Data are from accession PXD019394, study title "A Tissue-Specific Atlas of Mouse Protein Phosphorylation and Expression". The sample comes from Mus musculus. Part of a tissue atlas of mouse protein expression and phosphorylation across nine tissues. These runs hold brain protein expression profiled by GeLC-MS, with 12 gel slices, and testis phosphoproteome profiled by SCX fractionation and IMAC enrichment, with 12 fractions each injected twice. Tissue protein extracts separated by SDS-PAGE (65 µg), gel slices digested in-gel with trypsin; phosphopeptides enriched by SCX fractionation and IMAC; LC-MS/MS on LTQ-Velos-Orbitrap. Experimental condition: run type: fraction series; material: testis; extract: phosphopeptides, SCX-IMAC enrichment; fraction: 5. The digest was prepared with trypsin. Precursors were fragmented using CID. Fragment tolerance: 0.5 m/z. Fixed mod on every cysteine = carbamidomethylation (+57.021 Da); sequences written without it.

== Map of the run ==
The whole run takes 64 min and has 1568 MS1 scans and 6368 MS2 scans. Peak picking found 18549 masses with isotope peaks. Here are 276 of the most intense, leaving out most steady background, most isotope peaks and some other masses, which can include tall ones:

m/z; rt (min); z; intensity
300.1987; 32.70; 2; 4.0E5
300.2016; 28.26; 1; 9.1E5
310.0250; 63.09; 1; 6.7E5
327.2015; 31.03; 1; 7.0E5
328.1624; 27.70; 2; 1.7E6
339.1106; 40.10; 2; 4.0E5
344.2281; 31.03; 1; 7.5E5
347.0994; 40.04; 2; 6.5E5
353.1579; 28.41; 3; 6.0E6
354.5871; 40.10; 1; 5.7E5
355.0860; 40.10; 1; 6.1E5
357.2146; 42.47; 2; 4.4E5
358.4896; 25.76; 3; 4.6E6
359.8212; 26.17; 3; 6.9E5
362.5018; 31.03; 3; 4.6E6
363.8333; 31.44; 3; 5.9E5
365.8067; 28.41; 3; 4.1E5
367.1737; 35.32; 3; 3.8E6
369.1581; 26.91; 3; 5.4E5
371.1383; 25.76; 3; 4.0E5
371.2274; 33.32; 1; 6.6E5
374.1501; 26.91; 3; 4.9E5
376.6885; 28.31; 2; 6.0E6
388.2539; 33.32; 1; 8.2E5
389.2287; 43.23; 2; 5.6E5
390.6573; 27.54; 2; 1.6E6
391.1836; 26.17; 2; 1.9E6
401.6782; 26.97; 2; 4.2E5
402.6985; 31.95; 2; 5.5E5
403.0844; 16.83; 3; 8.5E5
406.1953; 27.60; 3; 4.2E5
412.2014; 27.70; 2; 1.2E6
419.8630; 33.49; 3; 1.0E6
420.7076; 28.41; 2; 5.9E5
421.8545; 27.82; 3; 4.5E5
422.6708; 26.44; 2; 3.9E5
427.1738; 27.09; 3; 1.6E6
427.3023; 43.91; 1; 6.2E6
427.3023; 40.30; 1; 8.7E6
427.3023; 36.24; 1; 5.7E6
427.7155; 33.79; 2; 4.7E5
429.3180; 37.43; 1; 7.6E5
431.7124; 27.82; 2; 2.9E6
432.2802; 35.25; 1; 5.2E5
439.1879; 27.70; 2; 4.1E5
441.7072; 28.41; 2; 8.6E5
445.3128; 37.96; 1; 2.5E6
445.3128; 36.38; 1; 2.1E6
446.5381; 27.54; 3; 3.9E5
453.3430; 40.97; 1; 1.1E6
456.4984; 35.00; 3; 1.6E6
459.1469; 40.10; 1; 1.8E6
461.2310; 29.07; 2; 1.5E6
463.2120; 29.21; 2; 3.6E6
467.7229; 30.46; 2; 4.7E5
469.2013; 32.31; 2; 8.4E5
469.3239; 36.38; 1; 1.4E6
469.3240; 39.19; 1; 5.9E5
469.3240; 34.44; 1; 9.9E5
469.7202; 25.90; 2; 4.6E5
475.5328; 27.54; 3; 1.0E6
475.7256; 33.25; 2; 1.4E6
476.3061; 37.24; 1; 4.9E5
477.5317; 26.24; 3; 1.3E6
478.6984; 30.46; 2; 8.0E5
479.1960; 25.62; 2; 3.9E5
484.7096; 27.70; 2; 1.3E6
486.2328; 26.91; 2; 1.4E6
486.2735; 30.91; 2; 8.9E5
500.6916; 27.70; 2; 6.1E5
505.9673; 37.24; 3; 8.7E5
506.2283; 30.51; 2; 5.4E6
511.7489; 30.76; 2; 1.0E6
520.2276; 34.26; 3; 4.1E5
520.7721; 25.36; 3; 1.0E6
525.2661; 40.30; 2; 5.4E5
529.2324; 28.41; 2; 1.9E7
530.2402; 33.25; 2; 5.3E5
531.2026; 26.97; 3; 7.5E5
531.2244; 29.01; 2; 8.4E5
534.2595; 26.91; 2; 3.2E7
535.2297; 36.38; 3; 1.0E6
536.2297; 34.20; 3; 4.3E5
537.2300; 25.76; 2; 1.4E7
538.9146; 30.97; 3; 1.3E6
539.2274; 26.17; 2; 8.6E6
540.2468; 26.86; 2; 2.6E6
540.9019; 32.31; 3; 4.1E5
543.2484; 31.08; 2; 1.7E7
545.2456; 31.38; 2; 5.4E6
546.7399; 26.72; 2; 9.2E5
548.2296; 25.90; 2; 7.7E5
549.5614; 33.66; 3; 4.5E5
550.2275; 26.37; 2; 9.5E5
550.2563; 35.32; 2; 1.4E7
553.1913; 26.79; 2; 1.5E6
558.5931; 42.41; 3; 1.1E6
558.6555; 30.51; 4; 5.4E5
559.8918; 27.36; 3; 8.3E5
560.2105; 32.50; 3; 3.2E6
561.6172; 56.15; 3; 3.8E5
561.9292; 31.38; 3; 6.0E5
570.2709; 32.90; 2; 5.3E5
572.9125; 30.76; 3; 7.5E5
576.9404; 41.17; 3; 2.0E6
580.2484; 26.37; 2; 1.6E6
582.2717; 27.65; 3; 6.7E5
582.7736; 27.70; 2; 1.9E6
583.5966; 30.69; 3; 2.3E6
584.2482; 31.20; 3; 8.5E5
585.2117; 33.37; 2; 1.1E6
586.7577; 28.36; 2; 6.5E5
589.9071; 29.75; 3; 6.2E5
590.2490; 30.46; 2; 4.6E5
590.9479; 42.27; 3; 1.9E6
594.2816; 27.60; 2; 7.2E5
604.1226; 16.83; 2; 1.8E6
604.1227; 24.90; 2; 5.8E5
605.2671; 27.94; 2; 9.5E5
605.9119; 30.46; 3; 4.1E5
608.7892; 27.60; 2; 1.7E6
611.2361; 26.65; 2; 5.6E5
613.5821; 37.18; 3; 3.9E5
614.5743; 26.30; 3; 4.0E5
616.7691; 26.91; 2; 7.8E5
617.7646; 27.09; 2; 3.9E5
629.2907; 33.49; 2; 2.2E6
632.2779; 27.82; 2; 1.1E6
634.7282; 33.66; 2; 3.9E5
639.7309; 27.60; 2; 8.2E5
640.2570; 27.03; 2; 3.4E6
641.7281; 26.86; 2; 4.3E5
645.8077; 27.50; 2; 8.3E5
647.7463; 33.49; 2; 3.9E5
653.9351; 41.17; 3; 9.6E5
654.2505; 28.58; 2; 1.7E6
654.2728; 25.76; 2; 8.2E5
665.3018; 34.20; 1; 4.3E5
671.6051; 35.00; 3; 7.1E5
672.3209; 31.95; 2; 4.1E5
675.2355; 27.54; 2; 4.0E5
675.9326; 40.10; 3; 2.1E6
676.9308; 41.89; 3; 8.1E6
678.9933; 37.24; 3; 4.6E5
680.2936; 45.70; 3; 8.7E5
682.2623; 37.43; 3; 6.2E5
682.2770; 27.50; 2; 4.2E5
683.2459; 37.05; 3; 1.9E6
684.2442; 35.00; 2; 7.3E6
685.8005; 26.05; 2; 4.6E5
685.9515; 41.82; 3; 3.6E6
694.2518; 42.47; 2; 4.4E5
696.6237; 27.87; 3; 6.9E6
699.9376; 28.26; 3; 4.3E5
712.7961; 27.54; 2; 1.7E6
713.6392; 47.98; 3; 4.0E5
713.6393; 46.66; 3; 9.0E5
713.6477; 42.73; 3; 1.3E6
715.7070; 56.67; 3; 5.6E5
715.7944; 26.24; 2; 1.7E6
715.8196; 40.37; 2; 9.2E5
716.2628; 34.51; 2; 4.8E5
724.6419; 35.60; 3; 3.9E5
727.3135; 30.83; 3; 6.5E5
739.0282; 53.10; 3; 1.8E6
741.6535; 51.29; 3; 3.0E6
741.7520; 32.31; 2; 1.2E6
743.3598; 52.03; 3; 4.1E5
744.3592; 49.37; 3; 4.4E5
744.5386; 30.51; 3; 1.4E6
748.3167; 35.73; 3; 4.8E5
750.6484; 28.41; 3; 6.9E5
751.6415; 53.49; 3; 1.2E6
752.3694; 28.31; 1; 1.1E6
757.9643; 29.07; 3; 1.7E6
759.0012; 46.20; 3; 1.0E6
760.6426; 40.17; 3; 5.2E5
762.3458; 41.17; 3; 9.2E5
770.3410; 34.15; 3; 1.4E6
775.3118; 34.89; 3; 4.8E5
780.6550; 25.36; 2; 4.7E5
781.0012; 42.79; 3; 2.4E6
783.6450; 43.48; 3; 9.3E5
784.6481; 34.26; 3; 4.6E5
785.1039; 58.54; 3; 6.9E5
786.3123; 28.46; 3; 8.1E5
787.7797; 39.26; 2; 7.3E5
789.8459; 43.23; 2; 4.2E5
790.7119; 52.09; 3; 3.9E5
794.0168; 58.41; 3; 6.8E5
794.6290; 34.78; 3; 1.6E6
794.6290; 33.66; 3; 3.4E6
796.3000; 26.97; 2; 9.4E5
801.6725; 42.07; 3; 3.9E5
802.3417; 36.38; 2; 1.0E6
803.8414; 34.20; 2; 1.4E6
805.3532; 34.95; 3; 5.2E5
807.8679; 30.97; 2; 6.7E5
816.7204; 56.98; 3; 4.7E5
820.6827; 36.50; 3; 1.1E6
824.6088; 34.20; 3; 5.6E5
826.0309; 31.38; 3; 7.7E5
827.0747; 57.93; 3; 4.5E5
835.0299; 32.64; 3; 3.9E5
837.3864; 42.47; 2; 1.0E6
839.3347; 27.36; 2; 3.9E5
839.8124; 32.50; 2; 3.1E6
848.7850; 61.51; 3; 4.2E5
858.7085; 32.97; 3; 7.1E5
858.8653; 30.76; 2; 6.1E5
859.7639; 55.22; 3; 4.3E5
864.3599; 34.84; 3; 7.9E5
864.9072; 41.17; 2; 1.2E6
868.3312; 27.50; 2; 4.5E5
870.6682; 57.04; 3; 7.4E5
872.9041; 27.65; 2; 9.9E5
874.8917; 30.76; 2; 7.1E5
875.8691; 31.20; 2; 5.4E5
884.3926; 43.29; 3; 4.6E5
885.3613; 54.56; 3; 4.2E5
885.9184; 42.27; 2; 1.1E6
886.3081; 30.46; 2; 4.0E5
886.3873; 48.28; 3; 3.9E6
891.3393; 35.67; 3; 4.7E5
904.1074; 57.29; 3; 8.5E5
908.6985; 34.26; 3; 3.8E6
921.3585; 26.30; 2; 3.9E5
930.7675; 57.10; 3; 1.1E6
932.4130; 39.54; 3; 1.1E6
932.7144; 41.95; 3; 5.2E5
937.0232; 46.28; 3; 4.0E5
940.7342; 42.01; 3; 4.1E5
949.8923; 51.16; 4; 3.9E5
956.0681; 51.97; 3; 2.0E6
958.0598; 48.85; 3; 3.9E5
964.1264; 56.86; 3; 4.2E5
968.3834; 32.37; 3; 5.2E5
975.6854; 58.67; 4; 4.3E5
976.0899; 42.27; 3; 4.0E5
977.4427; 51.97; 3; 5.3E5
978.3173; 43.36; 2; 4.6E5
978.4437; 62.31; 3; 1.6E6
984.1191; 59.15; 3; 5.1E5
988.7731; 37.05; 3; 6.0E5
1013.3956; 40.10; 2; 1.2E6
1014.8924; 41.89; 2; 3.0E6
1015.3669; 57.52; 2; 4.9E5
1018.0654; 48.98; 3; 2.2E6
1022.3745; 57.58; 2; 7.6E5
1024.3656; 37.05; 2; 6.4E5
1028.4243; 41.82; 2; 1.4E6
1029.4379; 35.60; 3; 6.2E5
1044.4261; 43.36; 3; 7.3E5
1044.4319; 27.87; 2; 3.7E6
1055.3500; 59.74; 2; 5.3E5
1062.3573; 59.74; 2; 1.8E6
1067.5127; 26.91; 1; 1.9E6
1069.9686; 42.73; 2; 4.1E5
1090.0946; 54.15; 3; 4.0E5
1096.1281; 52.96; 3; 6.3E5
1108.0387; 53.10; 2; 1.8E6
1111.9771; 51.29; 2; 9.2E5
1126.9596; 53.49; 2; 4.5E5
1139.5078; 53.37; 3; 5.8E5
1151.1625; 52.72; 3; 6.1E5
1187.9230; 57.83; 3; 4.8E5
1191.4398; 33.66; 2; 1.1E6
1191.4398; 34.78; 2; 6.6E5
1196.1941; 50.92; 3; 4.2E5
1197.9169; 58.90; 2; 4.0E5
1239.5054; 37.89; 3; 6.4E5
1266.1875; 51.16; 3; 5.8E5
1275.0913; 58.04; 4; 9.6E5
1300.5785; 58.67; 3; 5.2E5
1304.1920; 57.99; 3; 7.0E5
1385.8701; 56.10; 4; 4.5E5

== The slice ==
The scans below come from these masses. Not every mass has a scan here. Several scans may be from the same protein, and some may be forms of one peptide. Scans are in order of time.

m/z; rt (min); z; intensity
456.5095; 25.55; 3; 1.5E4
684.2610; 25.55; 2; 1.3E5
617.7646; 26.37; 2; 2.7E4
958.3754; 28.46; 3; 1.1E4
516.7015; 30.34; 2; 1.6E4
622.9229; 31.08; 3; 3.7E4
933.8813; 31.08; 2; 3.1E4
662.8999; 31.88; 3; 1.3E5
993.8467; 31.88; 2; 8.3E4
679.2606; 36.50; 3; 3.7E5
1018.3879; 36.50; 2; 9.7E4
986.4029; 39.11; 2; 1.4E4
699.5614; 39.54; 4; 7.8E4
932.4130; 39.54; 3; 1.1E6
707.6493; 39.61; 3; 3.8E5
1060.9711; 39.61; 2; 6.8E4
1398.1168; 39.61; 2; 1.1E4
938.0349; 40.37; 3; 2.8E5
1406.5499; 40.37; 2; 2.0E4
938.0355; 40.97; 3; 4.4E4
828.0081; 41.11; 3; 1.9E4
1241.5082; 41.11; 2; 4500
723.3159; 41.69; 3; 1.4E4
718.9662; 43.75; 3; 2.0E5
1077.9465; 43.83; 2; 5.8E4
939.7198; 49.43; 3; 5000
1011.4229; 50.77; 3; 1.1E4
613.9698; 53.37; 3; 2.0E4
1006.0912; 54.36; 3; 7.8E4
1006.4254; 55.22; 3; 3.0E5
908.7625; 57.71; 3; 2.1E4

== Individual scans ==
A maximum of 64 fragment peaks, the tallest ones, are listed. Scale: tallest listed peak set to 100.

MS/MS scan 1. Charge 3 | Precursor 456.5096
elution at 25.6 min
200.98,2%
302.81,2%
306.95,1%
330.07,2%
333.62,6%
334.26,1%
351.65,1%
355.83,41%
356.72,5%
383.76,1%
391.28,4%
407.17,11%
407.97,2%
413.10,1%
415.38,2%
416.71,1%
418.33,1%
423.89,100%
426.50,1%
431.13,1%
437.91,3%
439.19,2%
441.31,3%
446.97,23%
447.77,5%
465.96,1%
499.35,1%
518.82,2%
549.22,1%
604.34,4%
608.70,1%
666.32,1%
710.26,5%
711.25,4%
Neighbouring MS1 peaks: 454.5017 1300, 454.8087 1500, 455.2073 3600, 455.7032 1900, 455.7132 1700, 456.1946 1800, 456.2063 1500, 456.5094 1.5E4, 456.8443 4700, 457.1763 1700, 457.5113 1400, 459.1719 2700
Ranking:
1. KAAS[Phospho]PS[Phospho]PQS[Phospho]VR	fairly confident
Labelled peaks: b6-H3PO4++ at 302.81 | y5++ at 333.62 | b7-H2O++ at 391.28 | precursor-H3PO4+++ at 423.89 | y3 at 441.31 | b6-H3PO4 at 604.34

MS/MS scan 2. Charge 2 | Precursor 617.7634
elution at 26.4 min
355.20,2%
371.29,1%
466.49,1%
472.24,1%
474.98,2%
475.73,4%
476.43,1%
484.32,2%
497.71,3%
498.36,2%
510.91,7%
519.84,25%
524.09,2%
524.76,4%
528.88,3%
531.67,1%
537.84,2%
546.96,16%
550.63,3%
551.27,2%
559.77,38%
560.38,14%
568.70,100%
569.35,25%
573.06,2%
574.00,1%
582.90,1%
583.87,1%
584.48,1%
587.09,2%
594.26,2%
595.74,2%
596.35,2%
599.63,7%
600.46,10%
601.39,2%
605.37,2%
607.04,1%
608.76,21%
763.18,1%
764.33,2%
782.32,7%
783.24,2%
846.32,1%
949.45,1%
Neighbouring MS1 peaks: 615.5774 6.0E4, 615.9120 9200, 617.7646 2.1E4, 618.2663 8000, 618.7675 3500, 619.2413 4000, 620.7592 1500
Ranking:
1. VSVS[Phospho]PGRTS[Phospho]GK	tentative
2. VSVS[Phospho]PGRT[Phospho]SGK	tentative
These differ only in where the modification sits.
Labelled peaks under the best match: b4-H3PO4 at 355.20 | y9++ at 524.76 | precursor-H3PO4++ at 568.70 | precursor-H2O++ at 608.76 | y7 at 782.32 | y7 isotope at 783.24

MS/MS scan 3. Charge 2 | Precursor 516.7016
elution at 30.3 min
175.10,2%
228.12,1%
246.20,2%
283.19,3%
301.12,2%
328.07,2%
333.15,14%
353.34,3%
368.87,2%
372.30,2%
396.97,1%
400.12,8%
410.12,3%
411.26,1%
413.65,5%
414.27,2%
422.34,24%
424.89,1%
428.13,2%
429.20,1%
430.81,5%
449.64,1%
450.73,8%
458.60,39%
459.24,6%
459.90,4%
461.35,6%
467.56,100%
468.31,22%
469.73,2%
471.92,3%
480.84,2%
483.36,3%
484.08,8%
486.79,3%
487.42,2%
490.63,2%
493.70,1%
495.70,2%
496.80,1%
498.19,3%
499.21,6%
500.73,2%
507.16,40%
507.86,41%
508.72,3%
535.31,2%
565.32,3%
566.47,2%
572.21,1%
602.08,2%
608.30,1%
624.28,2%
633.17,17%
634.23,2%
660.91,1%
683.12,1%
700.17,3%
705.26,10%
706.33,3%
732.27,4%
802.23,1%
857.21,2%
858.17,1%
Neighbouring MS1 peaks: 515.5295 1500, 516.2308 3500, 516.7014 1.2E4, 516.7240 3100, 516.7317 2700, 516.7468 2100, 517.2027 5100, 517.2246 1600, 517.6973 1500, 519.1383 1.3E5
Ranking:
1. CS[Phospho]PFQSAR	confident
Labelled peaks: y2 at 246.20 | b2 at 328.07 | y3 at 333.15 | y4 at 461.35 | precursor-H3PO4++ at 467.56 | precursor-H2O++ at 507.86 | b5-H3PO4 at 602.08 | b5 at 700.17 | y6 at 705.26 | y6 isotope at 706.33

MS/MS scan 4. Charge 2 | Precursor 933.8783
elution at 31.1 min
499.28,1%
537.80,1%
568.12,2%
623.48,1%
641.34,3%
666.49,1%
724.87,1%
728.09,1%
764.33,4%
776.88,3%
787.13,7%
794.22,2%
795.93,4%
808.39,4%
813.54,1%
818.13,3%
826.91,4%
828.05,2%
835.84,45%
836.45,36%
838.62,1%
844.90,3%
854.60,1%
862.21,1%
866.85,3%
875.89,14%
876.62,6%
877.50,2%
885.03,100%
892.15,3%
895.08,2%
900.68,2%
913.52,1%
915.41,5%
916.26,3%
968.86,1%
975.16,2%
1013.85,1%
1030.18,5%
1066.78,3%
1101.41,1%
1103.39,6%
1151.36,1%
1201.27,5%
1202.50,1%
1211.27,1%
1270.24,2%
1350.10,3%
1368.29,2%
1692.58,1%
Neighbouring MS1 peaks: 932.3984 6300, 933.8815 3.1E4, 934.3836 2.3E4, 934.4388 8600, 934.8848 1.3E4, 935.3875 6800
Ranking:
1. VTNAIS[Phospho]PES[Phospho]S[Phospho]PGVGRR	confident
Labelled peaks: b6-H3PO4 at 568.12 | y6 at 641.34 | y13++ at 776.88 | b8-H3PO4 at 794.22 | y7 at 808.39 | y15-H3PO4++ at 835.84 | precursor-H3PO4++ at 885.03 | b8 at 892.15 | y8 at 975.16 | y10-H3PO4 at 1103.39 | y10 at 1201.27 | y11-H3PO4 at 1270.24

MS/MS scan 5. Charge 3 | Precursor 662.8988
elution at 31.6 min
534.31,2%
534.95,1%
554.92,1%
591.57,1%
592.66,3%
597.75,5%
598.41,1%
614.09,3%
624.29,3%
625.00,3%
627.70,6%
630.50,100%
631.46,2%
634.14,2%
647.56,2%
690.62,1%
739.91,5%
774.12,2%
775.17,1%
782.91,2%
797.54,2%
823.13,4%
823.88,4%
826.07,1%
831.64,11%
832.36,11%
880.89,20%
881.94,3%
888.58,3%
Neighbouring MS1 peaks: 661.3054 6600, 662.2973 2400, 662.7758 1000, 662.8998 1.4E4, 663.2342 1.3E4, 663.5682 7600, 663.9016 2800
Ranking:
1. ILS[Phospho]DS[Phospho]EDCEEKCGER	fairly confident
Labelled peaks: precursor-H3PO4+++ at 630.50 | y11++ at 739.91 | y13-H3PO4++ at 831.64 | y13++ at 880.89 | y14-H3PO4++ at 888.58

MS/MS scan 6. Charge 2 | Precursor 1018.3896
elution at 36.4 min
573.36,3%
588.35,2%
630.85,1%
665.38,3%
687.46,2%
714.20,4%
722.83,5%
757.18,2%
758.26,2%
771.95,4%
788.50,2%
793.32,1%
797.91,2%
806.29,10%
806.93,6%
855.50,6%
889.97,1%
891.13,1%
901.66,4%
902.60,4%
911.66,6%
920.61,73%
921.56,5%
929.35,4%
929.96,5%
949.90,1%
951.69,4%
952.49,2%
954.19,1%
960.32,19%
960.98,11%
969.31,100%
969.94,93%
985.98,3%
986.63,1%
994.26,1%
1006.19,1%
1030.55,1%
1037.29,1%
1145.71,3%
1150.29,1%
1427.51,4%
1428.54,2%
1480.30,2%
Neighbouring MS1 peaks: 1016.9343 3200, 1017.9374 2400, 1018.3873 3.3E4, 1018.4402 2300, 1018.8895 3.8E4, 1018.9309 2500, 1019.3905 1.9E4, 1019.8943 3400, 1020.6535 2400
Ranking:
1. YYS[Phospho]DS[Phospho]DDELTVEQRR	confident
Labelled peaks: y9++ at 573.36 | y4 at 588.35 | y11-H3PO4++ at 665.38 | y5 at 687.46 | y12-H3PO4++ at 722.83 | y12++ at 771.95 | y6 at 788.50 | b6-H3PO4 at 793.32 | y13-H3PO4++ at 806.29 | y13++ at 855.50 | y7 at 901.66 | precursor-H3PO4++ at 969.31 | b8-H3PO4 at 1037.29 | y9 at 1145.71 | b9-H3PO4 at 1150.29 | y11 at 1427.51 | y11 isotope at 1428.54

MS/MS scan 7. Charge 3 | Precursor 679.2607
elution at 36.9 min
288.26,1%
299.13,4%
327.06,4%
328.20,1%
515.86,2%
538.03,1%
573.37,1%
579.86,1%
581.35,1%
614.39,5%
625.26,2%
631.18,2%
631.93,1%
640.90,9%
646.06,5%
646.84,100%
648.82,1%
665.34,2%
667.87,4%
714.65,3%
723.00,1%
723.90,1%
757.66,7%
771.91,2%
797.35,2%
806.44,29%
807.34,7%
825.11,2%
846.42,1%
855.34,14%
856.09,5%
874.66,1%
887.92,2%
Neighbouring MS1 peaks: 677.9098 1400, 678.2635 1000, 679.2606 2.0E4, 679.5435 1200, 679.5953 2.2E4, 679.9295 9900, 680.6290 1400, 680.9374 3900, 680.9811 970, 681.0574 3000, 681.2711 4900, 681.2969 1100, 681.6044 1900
Ranking:
1. YYS[Phospho]DS[Phospho]DDELTVEQRR	confident
Labelled peaks: a2 at 299.13 | b2 at 327.06 | y8++ at 515.86 | precursor-H3PO4+++ at 646.84 | y11-H3PO4++ at 665.34 | y11++ at 714.65 | y13-H3PO4++ at 806.44 | y13++ at 855.34

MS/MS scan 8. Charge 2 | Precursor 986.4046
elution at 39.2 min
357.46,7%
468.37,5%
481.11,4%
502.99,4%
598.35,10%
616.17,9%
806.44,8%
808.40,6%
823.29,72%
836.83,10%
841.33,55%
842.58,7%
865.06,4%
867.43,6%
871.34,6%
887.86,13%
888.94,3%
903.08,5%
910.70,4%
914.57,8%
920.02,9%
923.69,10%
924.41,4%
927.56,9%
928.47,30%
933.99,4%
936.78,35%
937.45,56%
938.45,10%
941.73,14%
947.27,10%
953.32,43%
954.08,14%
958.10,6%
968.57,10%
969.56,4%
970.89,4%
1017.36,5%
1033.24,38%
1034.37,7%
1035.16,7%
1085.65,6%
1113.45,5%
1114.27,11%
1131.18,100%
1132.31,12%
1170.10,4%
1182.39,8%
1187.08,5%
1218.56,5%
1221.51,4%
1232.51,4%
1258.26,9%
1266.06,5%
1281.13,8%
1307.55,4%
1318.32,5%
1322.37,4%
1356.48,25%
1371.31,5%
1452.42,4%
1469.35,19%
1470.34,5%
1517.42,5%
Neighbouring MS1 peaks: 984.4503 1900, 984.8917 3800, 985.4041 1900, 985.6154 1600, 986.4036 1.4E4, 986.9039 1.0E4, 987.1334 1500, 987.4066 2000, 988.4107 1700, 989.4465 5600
Ranking:
1. ENMKLPQPPEGQCYS[Phospho]N	confident
Labelled peaks: b4 at 502.99 | b5-H2O at 598.35 | b5 at 616.17 | y6 at 808.40 | b7-H2O at 823.29 | b14++ at 836.83 | b7 at 841.33 | y14++ at 865.06 | b15-H3PO4++ at 871.34 | precursor-H3PO4++ at 937.45 | y9-H3PO4 at 1033.24 | y9-NH3 at 1114.27 | y9 at 1131.18 | y9 isotope at 1132.31 | b11 at 1221.51 | y11-H3PO4 at 1258.26 | y11 at 1356.48 | y12-NH3 at 1452.42 | y12 at 1469.35 | y12 isotope at 1470.34

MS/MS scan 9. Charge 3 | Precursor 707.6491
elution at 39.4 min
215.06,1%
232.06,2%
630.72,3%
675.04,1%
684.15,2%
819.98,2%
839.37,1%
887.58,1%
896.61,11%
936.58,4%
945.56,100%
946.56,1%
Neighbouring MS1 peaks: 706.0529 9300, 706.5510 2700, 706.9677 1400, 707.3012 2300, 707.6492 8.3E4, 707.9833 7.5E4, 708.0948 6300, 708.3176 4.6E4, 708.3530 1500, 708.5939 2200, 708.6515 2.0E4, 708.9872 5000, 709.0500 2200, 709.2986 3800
Ranking: no reliable match

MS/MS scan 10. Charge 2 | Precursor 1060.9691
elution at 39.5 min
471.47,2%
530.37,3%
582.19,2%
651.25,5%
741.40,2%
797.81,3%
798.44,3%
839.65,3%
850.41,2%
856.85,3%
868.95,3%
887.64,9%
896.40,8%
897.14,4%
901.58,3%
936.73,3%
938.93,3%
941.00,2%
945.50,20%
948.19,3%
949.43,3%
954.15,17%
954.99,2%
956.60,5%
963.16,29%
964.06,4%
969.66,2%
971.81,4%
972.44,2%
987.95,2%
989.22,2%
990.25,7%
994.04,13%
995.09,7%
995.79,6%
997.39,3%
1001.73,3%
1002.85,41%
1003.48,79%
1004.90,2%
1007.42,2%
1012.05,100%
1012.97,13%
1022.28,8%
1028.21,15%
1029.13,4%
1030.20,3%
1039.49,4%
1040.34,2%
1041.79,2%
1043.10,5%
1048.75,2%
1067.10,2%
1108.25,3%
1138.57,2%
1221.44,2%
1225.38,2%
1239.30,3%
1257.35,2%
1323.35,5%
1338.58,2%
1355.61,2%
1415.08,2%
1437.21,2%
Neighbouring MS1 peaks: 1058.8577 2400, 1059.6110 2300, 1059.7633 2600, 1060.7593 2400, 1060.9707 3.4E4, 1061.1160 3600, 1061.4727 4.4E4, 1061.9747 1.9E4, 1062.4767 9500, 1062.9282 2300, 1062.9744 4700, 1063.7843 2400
Ranking:
1. ACPDLQLSATSIS[Phospho]S[Phospho]GPTKK	tentative
2. ACPDLQLSATS[Phospho]ISS[Phospho]GPTKK	doubtful
3. ACPDLQLSATS[Phospho]IS[Phospho]SGPTKK	doubtful
4. ACPDLQLSAT[Phospho]SISS[Phospho]GPTKK	doubtful
These differ only in where the modification sits.
Labelled peaks under the best match: y5 at 530.37 | b7 at 798.44 | y15++ at 839.65 | b18-H3PO4++ at 938.93 | y17++ at 945.50 | b9 at 956.60 | precursor-H3PO4++ at 1012.05 | b10-H2O at 1039.49 | y11-H3PO4 at 1138.57 | y13-H3PO4 at 1338.58

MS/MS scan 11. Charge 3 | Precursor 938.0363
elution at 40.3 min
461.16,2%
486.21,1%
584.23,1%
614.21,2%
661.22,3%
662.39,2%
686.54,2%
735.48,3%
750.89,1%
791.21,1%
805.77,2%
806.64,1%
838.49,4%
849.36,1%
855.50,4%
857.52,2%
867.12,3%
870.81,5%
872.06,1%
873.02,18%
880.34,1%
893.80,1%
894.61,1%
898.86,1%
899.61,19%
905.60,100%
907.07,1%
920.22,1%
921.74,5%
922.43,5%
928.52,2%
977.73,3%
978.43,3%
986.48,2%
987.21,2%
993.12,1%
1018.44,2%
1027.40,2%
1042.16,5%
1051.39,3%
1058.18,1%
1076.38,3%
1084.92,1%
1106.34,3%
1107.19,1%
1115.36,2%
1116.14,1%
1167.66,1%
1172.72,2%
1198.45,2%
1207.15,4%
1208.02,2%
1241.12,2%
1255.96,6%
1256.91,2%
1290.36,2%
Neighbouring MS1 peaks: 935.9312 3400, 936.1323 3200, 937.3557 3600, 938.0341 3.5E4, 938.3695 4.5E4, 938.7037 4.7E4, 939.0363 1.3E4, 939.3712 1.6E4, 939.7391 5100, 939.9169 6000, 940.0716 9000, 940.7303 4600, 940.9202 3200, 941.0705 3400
Ranking:
1. SDVS[Phospho]DQEEDEES[Phospho]ERCPVSINLSK	fairly confident
2. S[Phospho]DVSDQEEDEES[Phospho]ERCPVSINLSK	doubtful
These differ only in where the modification sits.
Labelled peaks under the best match: y6 at 661.22 | y6 isotope at 662.39 | y12++ at 735.48 | y14-H2O++ at 855.50 | y21+++ at 870.81 | y15-H3PO4++ at 873.02 | precursor-H3PO4+++ at 905.60 | b17-H3PO4++ at 1027.40 | y17-H2O++ at 1042.16 | b17++ at 1076.38 | y19++ at 1172.72 | y20-H3PO4++ at 1207.15 | y20++ at 1255.96

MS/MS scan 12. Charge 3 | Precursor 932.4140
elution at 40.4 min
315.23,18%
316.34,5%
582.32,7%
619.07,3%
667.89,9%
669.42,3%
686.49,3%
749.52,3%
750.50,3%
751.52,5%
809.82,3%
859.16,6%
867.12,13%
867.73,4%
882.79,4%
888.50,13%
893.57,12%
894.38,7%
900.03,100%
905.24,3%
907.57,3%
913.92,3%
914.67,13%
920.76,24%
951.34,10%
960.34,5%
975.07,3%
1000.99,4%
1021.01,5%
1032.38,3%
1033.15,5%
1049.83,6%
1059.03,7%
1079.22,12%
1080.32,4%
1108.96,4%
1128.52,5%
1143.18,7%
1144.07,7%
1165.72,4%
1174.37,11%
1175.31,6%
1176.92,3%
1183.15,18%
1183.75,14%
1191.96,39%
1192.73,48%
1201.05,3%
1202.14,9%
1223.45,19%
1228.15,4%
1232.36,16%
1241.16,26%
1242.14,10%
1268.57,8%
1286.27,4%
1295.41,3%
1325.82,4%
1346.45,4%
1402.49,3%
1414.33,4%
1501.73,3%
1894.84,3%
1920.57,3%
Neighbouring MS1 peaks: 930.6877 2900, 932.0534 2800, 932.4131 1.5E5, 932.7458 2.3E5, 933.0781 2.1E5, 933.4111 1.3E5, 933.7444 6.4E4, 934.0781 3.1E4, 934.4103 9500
Ranking:
1. KPPAPPS[Phospho]PVQSQS[Phospho]PSTNWS[Phospho]PAVPAK	fairly confident
Labelled peaks: y3 at 315.23 | y6 at 582.32 | y12++ at 667.89 | y13++ at 751.52 | y15-H3PO4++ at 809.82 | precursor-H3PO4+++ at 900.03 | y16-H2O++ at 913.92 | b9 or y9-H3PO4 at 951.34 | b18-H3PO4++ at 975.07 | y18++ at 1021.01 | y9-NH3 at 1032.38 | b10 at 1079.22 | b10 isotope at 1080.32 | y20-H2O++ at 1144.07 | b22-H3PO4++ or b21++ at 1191.96 | b22-H2O++ or b22-NH3++ at 1232.36 | b22++ at 1241.16 | y13 at 1501.73

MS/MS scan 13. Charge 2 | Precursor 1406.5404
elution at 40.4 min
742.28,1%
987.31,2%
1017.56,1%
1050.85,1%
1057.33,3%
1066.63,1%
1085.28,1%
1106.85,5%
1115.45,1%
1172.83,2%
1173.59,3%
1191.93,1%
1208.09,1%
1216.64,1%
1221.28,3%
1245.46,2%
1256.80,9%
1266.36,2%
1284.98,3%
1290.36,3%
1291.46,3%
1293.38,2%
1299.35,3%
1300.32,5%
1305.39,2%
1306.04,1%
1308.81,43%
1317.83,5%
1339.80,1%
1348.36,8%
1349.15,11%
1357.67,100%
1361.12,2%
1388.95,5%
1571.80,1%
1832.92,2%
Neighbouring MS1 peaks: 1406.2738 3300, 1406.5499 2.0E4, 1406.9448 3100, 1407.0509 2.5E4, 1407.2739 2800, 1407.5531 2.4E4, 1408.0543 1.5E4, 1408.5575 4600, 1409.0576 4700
Ranking:
1. SDVS[Phospho]DQEEDEES[Phospho]ERCPVSINLSK	tentative
2. S[Phospho]DVSDQEEDEES[Phospho]ERCPVSINLSK	doubtful
These differ only in where the modification sits.
Labelled peaks under the best match: b9-H3PO4 at 987.31 | y9 at 1017.56 | a9 at 1057.33 | y19++ at 1172.83 | y10 at 1173.59 | b11-H3PO4 at 1245.46 | y21-H3PO4++ at 1256.80 | precursor-H3PO4++ at 1357.67

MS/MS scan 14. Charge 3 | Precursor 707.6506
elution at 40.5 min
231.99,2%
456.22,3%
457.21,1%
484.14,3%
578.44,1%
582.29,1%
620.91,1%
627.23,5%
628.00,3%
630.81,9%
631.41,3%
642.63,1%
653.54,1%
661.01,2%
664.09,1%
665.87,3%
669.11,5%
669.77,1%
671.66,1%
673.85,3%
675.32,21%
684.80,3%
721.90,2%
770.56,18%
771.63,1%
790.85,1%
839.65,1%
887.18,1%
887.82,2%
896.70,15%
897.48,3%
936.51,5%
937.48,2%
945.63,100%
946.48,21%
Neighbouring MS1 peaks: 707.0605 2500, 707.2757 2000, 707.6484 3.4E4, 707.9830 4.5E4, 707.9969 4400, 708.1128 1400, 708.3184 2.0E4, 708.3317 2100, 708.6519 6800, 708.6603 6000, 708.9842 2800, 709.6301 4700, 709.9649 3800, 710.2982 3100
Ranking:
1. ACPDLQLS[Phospho]ATSISSGPT[Phospho]KK	doubtful
2. ACPDLQLS[Phospho]ATSISS[Phospho]GPTKK	doubtful
3. ACPDLQLSATS[Phospho]ISSGPT[Phospho]KK	doubtful
4. ACPDLQLSATS[Phospho]ISS[Phospho]GPTKK	doubtful
These differ only in where the modification sits.
Labelled peaks under the best match: b2 at 231.99 | y3 at 456.22 | y3 isotope at 457.21 | y17+++ at 630.81 | precursor-H3PO4+++ at 675.32 | y17-H3PO4++ or y16++ at 896.70 | y17-H2O++ at 936.51 | y17++ at 945.63

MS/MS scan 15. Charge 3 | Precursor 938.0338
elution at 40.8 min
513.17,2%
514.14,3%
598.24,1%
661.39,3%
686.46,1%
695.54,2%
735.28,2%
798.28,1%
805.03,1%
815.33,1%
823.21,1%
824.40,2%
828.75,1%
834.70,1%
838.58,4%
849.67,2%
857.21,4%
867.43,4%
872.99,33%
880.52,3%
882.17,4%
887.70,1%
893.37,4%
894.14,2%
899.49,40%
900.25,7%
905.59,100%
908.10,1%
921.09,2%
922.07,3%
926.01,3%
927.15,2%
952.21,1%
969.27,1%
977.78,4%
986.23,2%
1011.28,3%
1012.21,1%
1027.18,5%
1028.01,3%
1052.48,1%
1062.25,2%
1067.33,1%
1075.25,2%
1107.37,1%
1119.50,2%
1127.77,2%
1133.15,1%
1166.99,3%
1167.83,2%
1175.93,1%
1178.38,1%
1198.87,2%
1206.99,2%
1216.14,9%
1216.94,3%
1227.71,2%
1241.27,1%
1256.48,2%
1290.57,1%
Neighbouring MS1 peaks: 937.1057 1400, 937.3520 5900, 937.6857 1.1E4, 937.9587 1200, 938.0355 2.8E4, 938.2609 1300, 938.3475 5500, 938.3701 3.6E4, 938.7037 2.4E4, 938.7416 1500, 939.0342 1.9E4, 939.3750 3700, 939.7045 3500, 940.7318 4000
Ranking:
1. S[Phospho]DVSDQEEDEES[Phospho]ERCPVSINLSK	tentative
2. SDVS[Phospho]DQEEDEES[Phospho]ERCPVSINLSK	doubtful
3. S[Phospho]DVS[Phospho]DQEEDEESERCPVSINLSK	doubtful
These differ only in where the modification sits.
Labelled peaks under the best match: y6 at 661.39 | y15-H3PO4++ at 872.99 | precursor-H3PO4+++ at 905.59 | y15++ at 922.07 | y20-H3PO4++ at 1166.99 | y20++ at 1216.14

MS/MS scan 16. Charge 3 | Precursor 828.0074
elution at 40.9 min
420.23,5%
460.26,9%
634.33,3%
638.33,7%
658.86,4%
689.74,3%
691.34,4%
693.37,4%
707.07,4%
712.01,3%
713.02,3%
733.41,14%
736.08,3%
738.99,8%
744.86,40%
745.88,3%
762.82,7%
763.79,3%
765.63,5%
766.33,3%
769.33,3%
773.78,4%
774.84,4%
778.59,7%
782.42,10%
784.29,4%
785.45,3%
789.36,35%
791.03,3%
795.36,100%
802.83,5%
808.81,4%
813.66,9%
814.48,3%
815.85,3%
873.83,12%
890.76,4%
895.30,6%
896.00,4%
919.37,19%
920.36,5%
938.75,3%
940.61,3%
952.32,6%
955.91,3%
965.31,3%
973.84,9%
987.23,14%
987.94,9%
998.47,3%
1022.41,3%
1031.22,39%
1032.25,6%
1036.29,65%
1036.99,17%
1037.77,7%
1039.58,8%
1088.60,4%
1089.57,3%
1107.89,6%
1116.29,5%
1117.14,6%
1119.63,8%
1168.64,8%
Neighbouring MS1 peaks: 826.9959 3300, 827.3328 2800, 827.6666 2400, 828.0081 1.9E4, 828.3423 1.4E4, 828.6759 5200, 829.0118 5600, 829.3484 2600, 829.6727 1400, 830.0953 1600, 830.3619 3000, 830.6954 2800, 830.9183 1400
Ranking:
1. LRADS[Phospho]ISEEADS[Phospho]EPESSVLCK	fairly confident
2. LRADSIS[Phospho]EEADS[Phospho]EPESSVLCK	doubtful
These differ only in where the modification sits.
Labelled peaks under the best match: y3 at 420.23 | y8++ at 460.26 | b11++ at 634.33 | b6-H3PO4 at 638.33 | y6 at 693.37 | b13-H3PO4++ at 733.41 | b13++ at 782.42 | precursor-H3PO4+++ at 795.36 | y15++ at 873.83 | y8 at 919.37 | y8 isotope at 920.36 | b8 at 952.32 | b17-NH3++ or b17-H2O++ at 973.84 | b19-H3PO4++ at 1039.58 | b19++ at 1088.60 | b20-H3PO4++ at 1119.63 | b20++ at 1168.64

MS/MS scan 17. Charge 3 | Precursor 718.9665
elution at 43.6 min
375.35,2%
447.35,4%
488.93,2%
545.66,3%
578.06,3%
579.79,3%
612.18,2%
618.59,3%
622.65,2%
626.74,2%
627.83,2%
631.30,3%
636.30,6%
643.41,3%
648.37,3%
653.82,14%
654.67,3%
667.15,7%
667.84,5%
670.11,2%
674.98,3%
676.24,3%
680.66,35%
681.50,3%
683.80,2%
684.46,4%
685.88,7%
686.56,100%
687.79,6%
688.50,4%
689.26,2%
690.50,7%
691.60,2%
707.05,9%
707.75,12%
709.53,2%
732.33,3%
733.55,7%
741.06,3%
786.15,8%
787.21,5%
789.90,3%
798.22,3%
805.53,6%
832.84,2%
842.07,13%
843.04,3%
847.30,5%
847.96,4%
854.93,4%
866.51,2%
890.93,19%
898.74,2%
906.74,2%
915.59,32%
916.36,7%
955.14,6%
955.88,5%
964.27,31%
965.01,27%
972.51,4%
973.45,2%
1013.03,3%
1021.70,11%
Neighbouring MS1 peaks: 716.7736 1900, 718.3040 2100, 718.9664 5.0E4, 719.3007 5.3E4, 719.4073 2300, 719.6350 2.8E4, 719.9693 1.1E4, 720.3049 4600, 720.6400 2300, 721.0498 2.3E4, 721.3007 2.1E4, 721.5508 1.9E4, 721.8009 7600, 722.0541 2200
Ranking:
1. INFSDLDQRS[Phospho]IGS[Phospho]DSQGR	fairly confident
2. INFSDLDQRS[Phospho]IGSDS[Phospho]QGR	doubtful
These differ only in where the modification sits.
Labelled peaks under the best match: b3 at 375.35 | y4 at 447.35 | y6-H3PO4 at 631.30 | precursor-H3PO4+++ at 686.56 | y7-H3PO4 at 688.50 | b6 at 690.50 | b6 isotope at 691.60 | y12++ at 733.55 | y7 at 786.15 | y7 isotope at 787.21 | b7 at 805.53 | y15-H3PO4++ at 842.07 | y15++ at 890.93 | y16-H3PO4++ or b8-H2O at 915.59 | y16++ at 964.27 | y17++ at 1021.70

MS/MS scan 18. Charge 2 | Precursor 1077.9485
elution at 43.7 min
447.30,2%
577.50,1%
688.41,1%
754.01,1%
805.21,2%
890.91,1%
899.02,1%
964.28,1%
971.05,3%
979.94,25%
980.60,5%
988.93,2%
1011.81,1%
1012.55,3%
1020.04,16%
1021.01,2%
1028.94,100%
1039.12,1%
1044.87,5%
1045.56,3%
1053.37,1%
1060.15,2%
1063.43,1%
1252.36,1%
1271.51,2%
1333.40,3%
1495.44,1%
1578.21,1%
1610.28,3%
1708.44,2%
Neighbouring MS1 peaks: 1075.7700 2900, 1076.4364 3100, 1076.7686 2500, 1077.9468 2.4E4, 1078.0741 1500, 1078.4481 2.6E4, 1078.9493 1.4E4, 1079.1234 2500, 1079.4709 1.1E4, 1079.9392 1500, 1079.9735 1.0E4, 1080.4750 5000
Ranking:
1. INFSDLDQRS[Phospho]IGS[Phospho]DSQGR	fairly confident
2. INFS[Phospho]DLDQRSIGS[Phospho]DSQGR	doubtful
These differ only in where the modification sits.
Labelled peaks under the best match: y4 at 447.30 | b7 at 805.21 | precursor-H3PO4++ at 1028.94 | y11-H3PO4 at 1252.36 | b11-H3PO4 at 1271.51 | y11-NH3 at 1333.40 | b13-H3PO4 at 1495.44 | b14-H3PO4 at 1610.28 | b14 at 1708.44

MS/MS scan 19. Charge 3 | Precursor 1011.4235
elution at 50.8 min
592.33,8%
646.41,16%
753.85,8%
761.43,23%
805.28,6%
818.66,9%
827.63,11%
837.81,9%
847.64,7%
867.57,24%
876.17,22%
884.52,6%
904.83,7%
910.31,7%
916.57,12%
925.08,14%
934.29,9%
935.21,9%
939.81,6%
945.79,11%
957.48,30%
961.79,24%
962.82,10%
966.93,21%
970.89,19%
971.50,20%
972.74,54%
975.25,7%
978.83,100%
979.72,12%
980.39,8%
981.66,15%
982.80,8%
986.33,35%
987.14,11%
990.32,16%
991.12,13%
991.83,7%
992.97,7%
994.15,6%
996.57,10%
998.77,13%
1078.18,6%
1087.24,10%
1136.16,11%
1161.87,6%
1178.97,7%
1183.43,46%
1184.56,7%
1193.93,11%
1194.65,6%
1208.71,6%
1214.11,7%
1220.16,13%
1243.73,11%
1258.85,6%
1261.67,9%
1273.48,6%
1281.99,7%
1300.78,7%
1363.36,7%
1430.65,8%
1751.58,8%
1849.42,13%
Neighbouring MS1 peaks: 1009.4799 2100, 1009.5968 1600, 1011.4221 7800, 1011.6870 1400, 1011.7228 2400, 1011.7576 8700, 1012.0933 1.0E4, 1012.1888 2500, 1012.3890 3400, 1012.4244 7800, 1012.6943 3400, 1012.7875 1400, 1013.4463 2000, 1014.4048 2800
Ranking:
1. RQFDEES[Phospho]LES[Phospho]FSSM[Oxidation]PDPIDPTTVTK	doubtful
2. RQFDEES[Phospho]LESFS[Phospho]SM[Oxidation]PDPIDPTTVTK	doubtful
3. RQFDEES[Phospho]LESFSS[Phospho]M[Oxidation]PDPIDPTTVTK	doubtful
4. RQFDEESLES[Phospho]FS[Phospho]SM[Oxidation]PDPIDPTTVTK	doubtful
These differ only in where the modification sits.
Labelled peaks under the best match: y11++ at 592.33 | y6 at 646.41 | y7 at 761.43 | b6 at 805.28 | y16++ at 910.31 | b14-H2O++ at 916.57 | b15-H3PO4++ or b14++ at 925.08 | y9 at 971.50 | precursor-H3PO4+++ at 978.83 | y20++ at 1178.97 | y11 at 1183.43 | y11 isotope at 1184.56 | b19++ or b20-H3PO4++ at 1193.93 | y21-H3PO4++ at 1194.65 | y21++ at 1243.73 | b10-H2O at 1363.36 | b11-H3PO4 at 1430.65 | b14-H3PO4 at 1751.58

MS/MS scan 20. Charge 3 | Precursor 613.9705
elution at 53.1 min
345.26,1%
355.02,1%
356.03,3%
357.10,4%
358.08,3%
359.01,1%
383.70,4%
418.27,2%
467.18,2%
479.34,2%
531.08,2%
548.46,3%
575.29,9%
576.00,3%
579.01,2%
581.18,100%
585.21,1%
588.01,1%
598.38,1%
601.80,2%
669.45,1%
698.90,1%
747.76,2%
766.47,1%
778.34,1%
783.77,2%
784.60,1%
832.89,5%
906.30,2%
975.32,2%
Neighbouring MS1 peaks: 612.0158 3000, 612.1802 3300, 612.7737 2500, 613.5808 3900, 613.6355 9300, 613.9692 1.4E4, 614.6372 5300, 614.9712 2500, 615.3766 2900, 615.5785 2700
Ranking:
1. RLS[Phospho]LDIQS[Phospho]PPNIGLR as its M+1 isotope	confident
Labelled peaks: y7++ at 383.70 | y8-H3PO4++ at 418.27 | precursor-H3PO4+++ at 581.18 | b12++ at 747.76 | b7 at 906.30

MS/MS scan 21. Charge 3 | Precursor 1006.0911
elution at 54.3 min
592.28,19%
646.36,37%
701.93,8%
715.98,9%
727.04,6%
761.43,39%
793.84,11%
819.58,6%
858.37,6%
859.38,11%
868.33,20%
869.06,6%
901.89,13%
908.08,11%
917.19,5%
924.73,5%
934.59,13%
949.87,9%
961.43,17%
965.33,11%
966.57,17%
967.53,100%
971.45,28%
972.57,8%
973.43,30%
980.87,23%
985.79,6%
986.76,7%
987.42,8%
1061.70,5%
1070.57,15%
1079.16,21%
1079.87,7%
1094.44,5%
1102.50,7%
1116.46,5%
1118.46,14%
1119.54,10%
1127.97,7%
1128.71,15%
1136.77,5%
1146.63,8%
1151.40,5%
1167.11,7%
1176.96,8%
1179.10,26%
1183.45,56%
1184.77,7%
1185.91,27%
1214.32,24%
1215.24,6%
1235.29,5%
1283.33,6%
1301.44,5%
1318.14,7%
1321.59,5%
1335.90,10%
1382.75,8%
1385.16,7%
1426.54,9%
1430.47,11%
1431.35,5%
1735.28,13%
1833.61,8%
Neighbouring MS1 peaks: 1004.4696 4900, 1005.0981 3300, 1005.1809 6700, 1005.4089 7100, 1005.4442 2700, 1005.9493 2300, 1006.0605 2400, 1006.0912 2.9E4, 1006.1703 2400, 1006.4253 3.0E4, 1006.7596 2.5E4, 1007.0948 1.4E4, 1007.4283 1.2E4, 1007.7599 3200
Ranking:
1. RQFDEES[Phospho]LESFS[Phospho]SMPDPIDPTTVTK	tentative
2. RQFDEES[Phospho]LESFSS[Phospho]MPDPIDPTTVTK	doubtful
3. RQFDEES[Phospho]LES[Phospho]FSSMPDPIDPTTVTK	doubtful
These differ only in where the modification sits.
Labelled peaks under the best match: y11++ at 592.28 | y6 at 646.36 | y7 at 761.43 | y15++ at 858.37 | b14-H3PO4++ at 868.33 | y16++ at 901.89 | y17++ at 966.57 | y9 at 971.45 | y9 isotope at 972.57 | precursor-H3PO4+++ at 973.43 | b8-H3PO4 at 987.42 | b18-H3PO4++ at 1079.87 | b9-H3PO4 at 1116.46 | b18++ at 1128.71 | b19-H3PO4++ at 1136.77 | b19-H2O++ at 1176.96 | y11 at 1183.45 | b19++ or b20-H3PO4++ at 1185.91 | b9 at 1214.32 | b9 isotope at 1215.24 | y21++ at 1235.29 | b10-H2O at 1283.33 | b10 at 1301.44 | b23-H3PO4++ or b22++ at 1335.90 | b23++ at 1385.16 | b24-H2O++ at 1426.54 | y24++ or b11-H2O at 1430.47 | b14 at 1833.61

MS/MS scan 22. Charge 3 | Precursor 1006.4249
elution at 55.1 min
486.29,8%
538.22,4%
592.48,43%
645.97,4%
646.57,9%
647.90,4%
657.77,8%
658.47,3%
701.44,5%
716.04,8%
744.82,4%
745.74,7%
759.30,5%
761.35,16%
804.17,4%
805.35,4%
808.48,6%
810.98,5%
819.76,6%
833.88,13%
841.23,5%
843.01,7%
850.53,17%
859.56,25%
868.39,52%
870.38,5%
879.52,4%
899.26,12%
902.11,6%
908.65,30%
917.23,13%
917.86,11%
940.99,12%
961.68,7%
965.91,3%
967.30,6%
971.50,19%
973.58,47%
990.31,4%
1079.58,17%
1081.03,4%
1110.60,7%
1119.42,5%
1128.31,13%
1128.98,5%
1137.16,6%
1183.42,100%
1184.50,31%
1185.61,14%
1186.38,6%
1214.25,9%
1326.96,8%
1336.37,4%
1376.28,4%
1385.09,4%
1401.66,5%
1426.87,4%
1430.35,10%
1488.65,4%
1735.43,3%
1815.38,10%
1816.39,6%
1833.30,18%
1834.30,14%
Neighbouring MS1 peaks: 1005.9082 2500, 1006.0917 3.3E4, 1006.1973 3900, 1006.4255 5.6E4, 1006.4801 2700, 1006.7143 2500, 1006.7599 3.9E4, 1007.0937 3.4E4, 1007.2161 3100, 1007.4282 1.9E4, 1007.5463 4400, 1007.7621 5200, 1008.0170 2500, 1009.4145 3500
Ranking:
1. RQFDEES[Phospho]LES[Phospho]FSSMPDPIDPTTVTK as its M+1 isotope	fairly confident
Labelled peaks: y9++ at 486.29 | y11++ at 592.48 | y12++ at 657.77 | y13++ at 701.44 | b11-H3PO4++ at 716.04 | y14++ at 744.82 | b12-H3PO4++ at 759.30 | y7 at 761.35 | b12++ at 808.48 | b14-H3PO4++ at 868.39 | y16++ at 902.11 | b14-H2O++ or b14-NH3++ at 908.65 | b15++ at 965.91 | y9 at 971.50 | precursor-H3PO4+++ at 973.58 | b18-H3PO4++ at 1079.58 | b18-H2O++ at 1119.42 | b18++ at 1128.31 | b19-H3PO4++ at 1137.16 | y11 at 1183.42 | y11 isotope at 1184.50 | b9 at 1214.25 | b22-NH3++ or b22-H2O++ at 1326.96 | b23-H3PO4++ at 1336.37 | b23++ at 1385.09 | y13 at 1401.66 | y24++ or b11-H3PO4 at 1430.35 | y14 at 1488.65 | b14-H3PO4 at 1735.43 | b14-H2O at 1815.38 | b14-H2O isotope at 1816.39 | b14 at 1833.30 | b14 isotope at 1834.30

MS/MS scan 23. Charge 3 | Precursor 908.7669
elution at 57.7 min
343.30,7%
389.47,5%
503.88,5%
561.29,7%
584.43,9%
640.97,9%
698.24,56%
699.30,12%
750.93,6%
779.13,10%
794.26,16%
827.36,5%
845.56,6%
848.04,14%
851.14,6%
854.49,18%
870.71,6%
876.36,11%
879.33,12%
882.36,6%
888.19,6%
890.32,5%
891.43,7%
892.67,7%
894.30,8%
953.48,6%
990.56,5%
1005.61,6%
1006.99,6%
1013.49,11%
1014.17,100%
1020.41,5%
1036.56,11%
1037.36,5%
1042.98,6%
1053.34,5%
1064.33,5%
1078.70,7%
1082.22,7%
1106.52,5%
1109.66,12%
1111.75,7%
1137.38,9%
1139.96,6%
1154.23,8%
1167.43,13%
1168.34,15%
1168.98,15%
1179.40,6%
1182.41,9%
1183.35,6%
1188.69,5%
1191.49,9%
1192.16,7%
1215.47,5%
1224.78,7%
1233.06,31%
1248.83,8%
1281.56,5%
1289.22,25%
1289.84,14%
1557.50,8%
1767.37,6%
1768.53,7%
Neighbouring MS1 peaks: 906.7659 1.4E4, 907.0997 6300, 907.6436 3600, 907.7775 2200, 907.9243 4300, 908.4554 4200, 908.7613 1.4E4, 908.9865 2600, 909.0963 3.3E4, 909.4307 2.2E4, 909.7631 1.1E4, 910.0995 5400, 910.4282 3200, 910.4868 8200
Ranking:
1. NLDPEEPIQTSGYICNFEDLEIK	fairly confident
Labelled peaks: y9++ at 584.43 | y10++ at 640.97 | b6 at 698.24 | b6 isotope at 699.30 | y12++ at 750.93 | b14++ at 779.13 | y13++ at 794.26 | y7-NH3 at 876.36 | b8-H2O at 890.32 | b8-NH3 at 891.43 | y17++ at 1014.17 | b9 at 1036.56 | y18++ at 1078.70 | b10 at 1137.38 | y9 at 1167.43 | b20++ at 1168.98 | y20-H2O++ at 1182.41 | y20++ at 1191.49 | b21++ at 1233.06 | b12 at 1281.56 | b22++ at 1289.84 | b14 at 1557.50

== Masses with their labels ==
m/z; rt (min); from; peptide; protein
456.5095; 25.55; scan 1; KAAS[Phospho]PS[Phospho]PQS[Phospho]VR; a variant or close relative of Srrm1
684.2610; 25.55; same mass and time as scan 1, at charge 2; KAAS[Phospho]PS[Phospho]PQS[Phospho]VR; a variant or close relative of Srrm1
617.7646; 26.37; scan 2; VSVS[Phospho]PGRTS[Phospho]GK (site uncertain); Srrm1
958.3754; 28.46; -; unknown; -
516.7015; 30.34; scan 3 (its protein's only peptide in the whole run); CS[Phospho]PFQSAR; Fignl1 (rests on one peptide)
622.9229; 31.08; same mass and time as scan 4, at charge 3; VTNAIS[Phospho]PES[Phospho]S[Phospho]PGVGRR; Pcm1
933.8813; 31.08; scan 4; VTNAIS[Phospho]PES[Phospho]S[Phospho]PGVGRR; Pcm1
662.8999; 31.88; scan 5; ILS[Phospho]DS[Phospho]EDCEEKCGER; Brwd1
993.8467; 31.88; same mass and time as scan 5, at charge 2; ILS[Phospho]DS[Phospho]EDCEEKCGER; Brwd1
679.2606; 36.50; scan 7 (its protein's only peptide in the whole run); YYS[Phospho]DS[Phospho]DDELTVEQRR; Bod1l (rests on one peptide)
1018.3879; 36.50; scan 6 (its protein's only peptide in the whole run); YYS[Phospho]DS[Phospho]DDELTVEQRR; Bod1l (rests on one peptide)
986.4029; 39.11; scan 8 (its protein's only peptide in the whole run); ENMKLPQPPEGQCYS[Phospho]N; Ube2v1 (rests on one peptide)
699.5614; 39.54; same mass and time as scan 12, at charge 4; KPPAPPS[Phospho]PVQSQS[Phospho]PSTNWS[Phospho]PAVPAK; Srrm1
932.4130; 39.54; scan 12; KPPAPPS[Phospho]PVQSQS[Phospho]PSTNWS[Phospho]PAVPAK; Srrm1
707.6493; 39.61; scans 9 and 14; ACPDLQLS[Phospho]ATSISSGPT[Phospho]KK (only a guess); Pcm1, if the peptide is right
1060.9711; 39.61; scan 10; ACPDLQLSATSIS[Phospho]S[Phospho]GPTKK (only a guess); Pcm1, if the peptide is right
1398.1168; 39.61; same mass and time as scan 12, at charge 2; KPPAPPS[Phospho]PVQSQS[Phospho]PSTNWS[Phospho]PAVPAK; Srrm1
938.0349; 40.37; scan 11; SDVS[Phospho]DQEEDEES[Phospho]ERCPVSINLSK (site uncertain); Pcm1
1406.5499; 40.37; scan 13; SDVS[Phospho]DQEEDEES[Phospho]ERCPVSINLSK (site uncertain); Pcm1
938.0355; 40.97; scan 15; S[Phospho]DVSDQEEDEES[Phospho]ERCPVSINLSK (site uncertain); Pcm1
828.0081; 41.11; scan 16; LRADS[Phospho]ISEEADS[Phospho]EPESSVLCK (site uncertain); Brwd1
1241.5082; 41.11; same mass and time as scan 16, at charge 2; LRADS[Phospho]ISEEADS[Phospho]EPESSVLCK (site uncertain); Brwd1
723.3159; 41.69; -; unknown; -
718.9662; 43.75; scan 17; INFSDLDQRS[Phospho]IGS[Phospho]DSQGR (site uncertain); Pcm1
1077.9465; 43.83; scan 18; INFSDLDQRS[Phospho]IGS[Phospho]DSQGR (site uncertain); Pcm1
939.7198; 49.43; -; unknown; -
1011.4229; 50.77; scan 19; RQFDEES[Phospho]LES[Phospho]FSSM[Oxidation]PDPIDPTTVTK (site uncertain); Pcm1
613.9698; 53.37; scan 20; RLS[Phospho]LDIQS[Phospho]PPNIGLR as its M+1 isotope; Brwd1
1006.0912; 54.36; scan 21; RQFDEES[Phospho]LESFS[Phospho]SMPDPIDPTTVTK (site uncertain); Pcm1
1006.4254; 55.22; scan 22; RQFDEES[Phospho]LES[Phospho]FSSMPDPIDPTTVTK as its M+1 isotope; Pcm1
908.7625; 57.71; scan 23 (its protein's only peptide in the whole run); NLDPEEPIQTSGYICNFEDLEIK; Wdr35 (rests on one peptide)

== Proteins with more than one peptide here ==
- Scans 1, 2 and 12: 3 peptides of Serine/arginine repetitive matrix protein 1 (Srrm1, Q52KI8) or of its close relatives.
- Scans 4, 11, 13, 15, 17, 18, 19, 21 and 22: 4 peptides of Pericentriolar material 1 protein (Pcm1, Q9R0L6). These scans cover residues 60-75, 107-124, 1248-1272 and 1766-1788 of its 2025 residues. Scans 10 and 14 may belong here too.
- Scans 5, 16 and 20: 3 peptides of Bromodomain and WD repeat-containing protein 1 (Brwd1, Q921C3). These scans cover residues 695-709, 1778-1798 and 1808-1822 of its 2304 residues.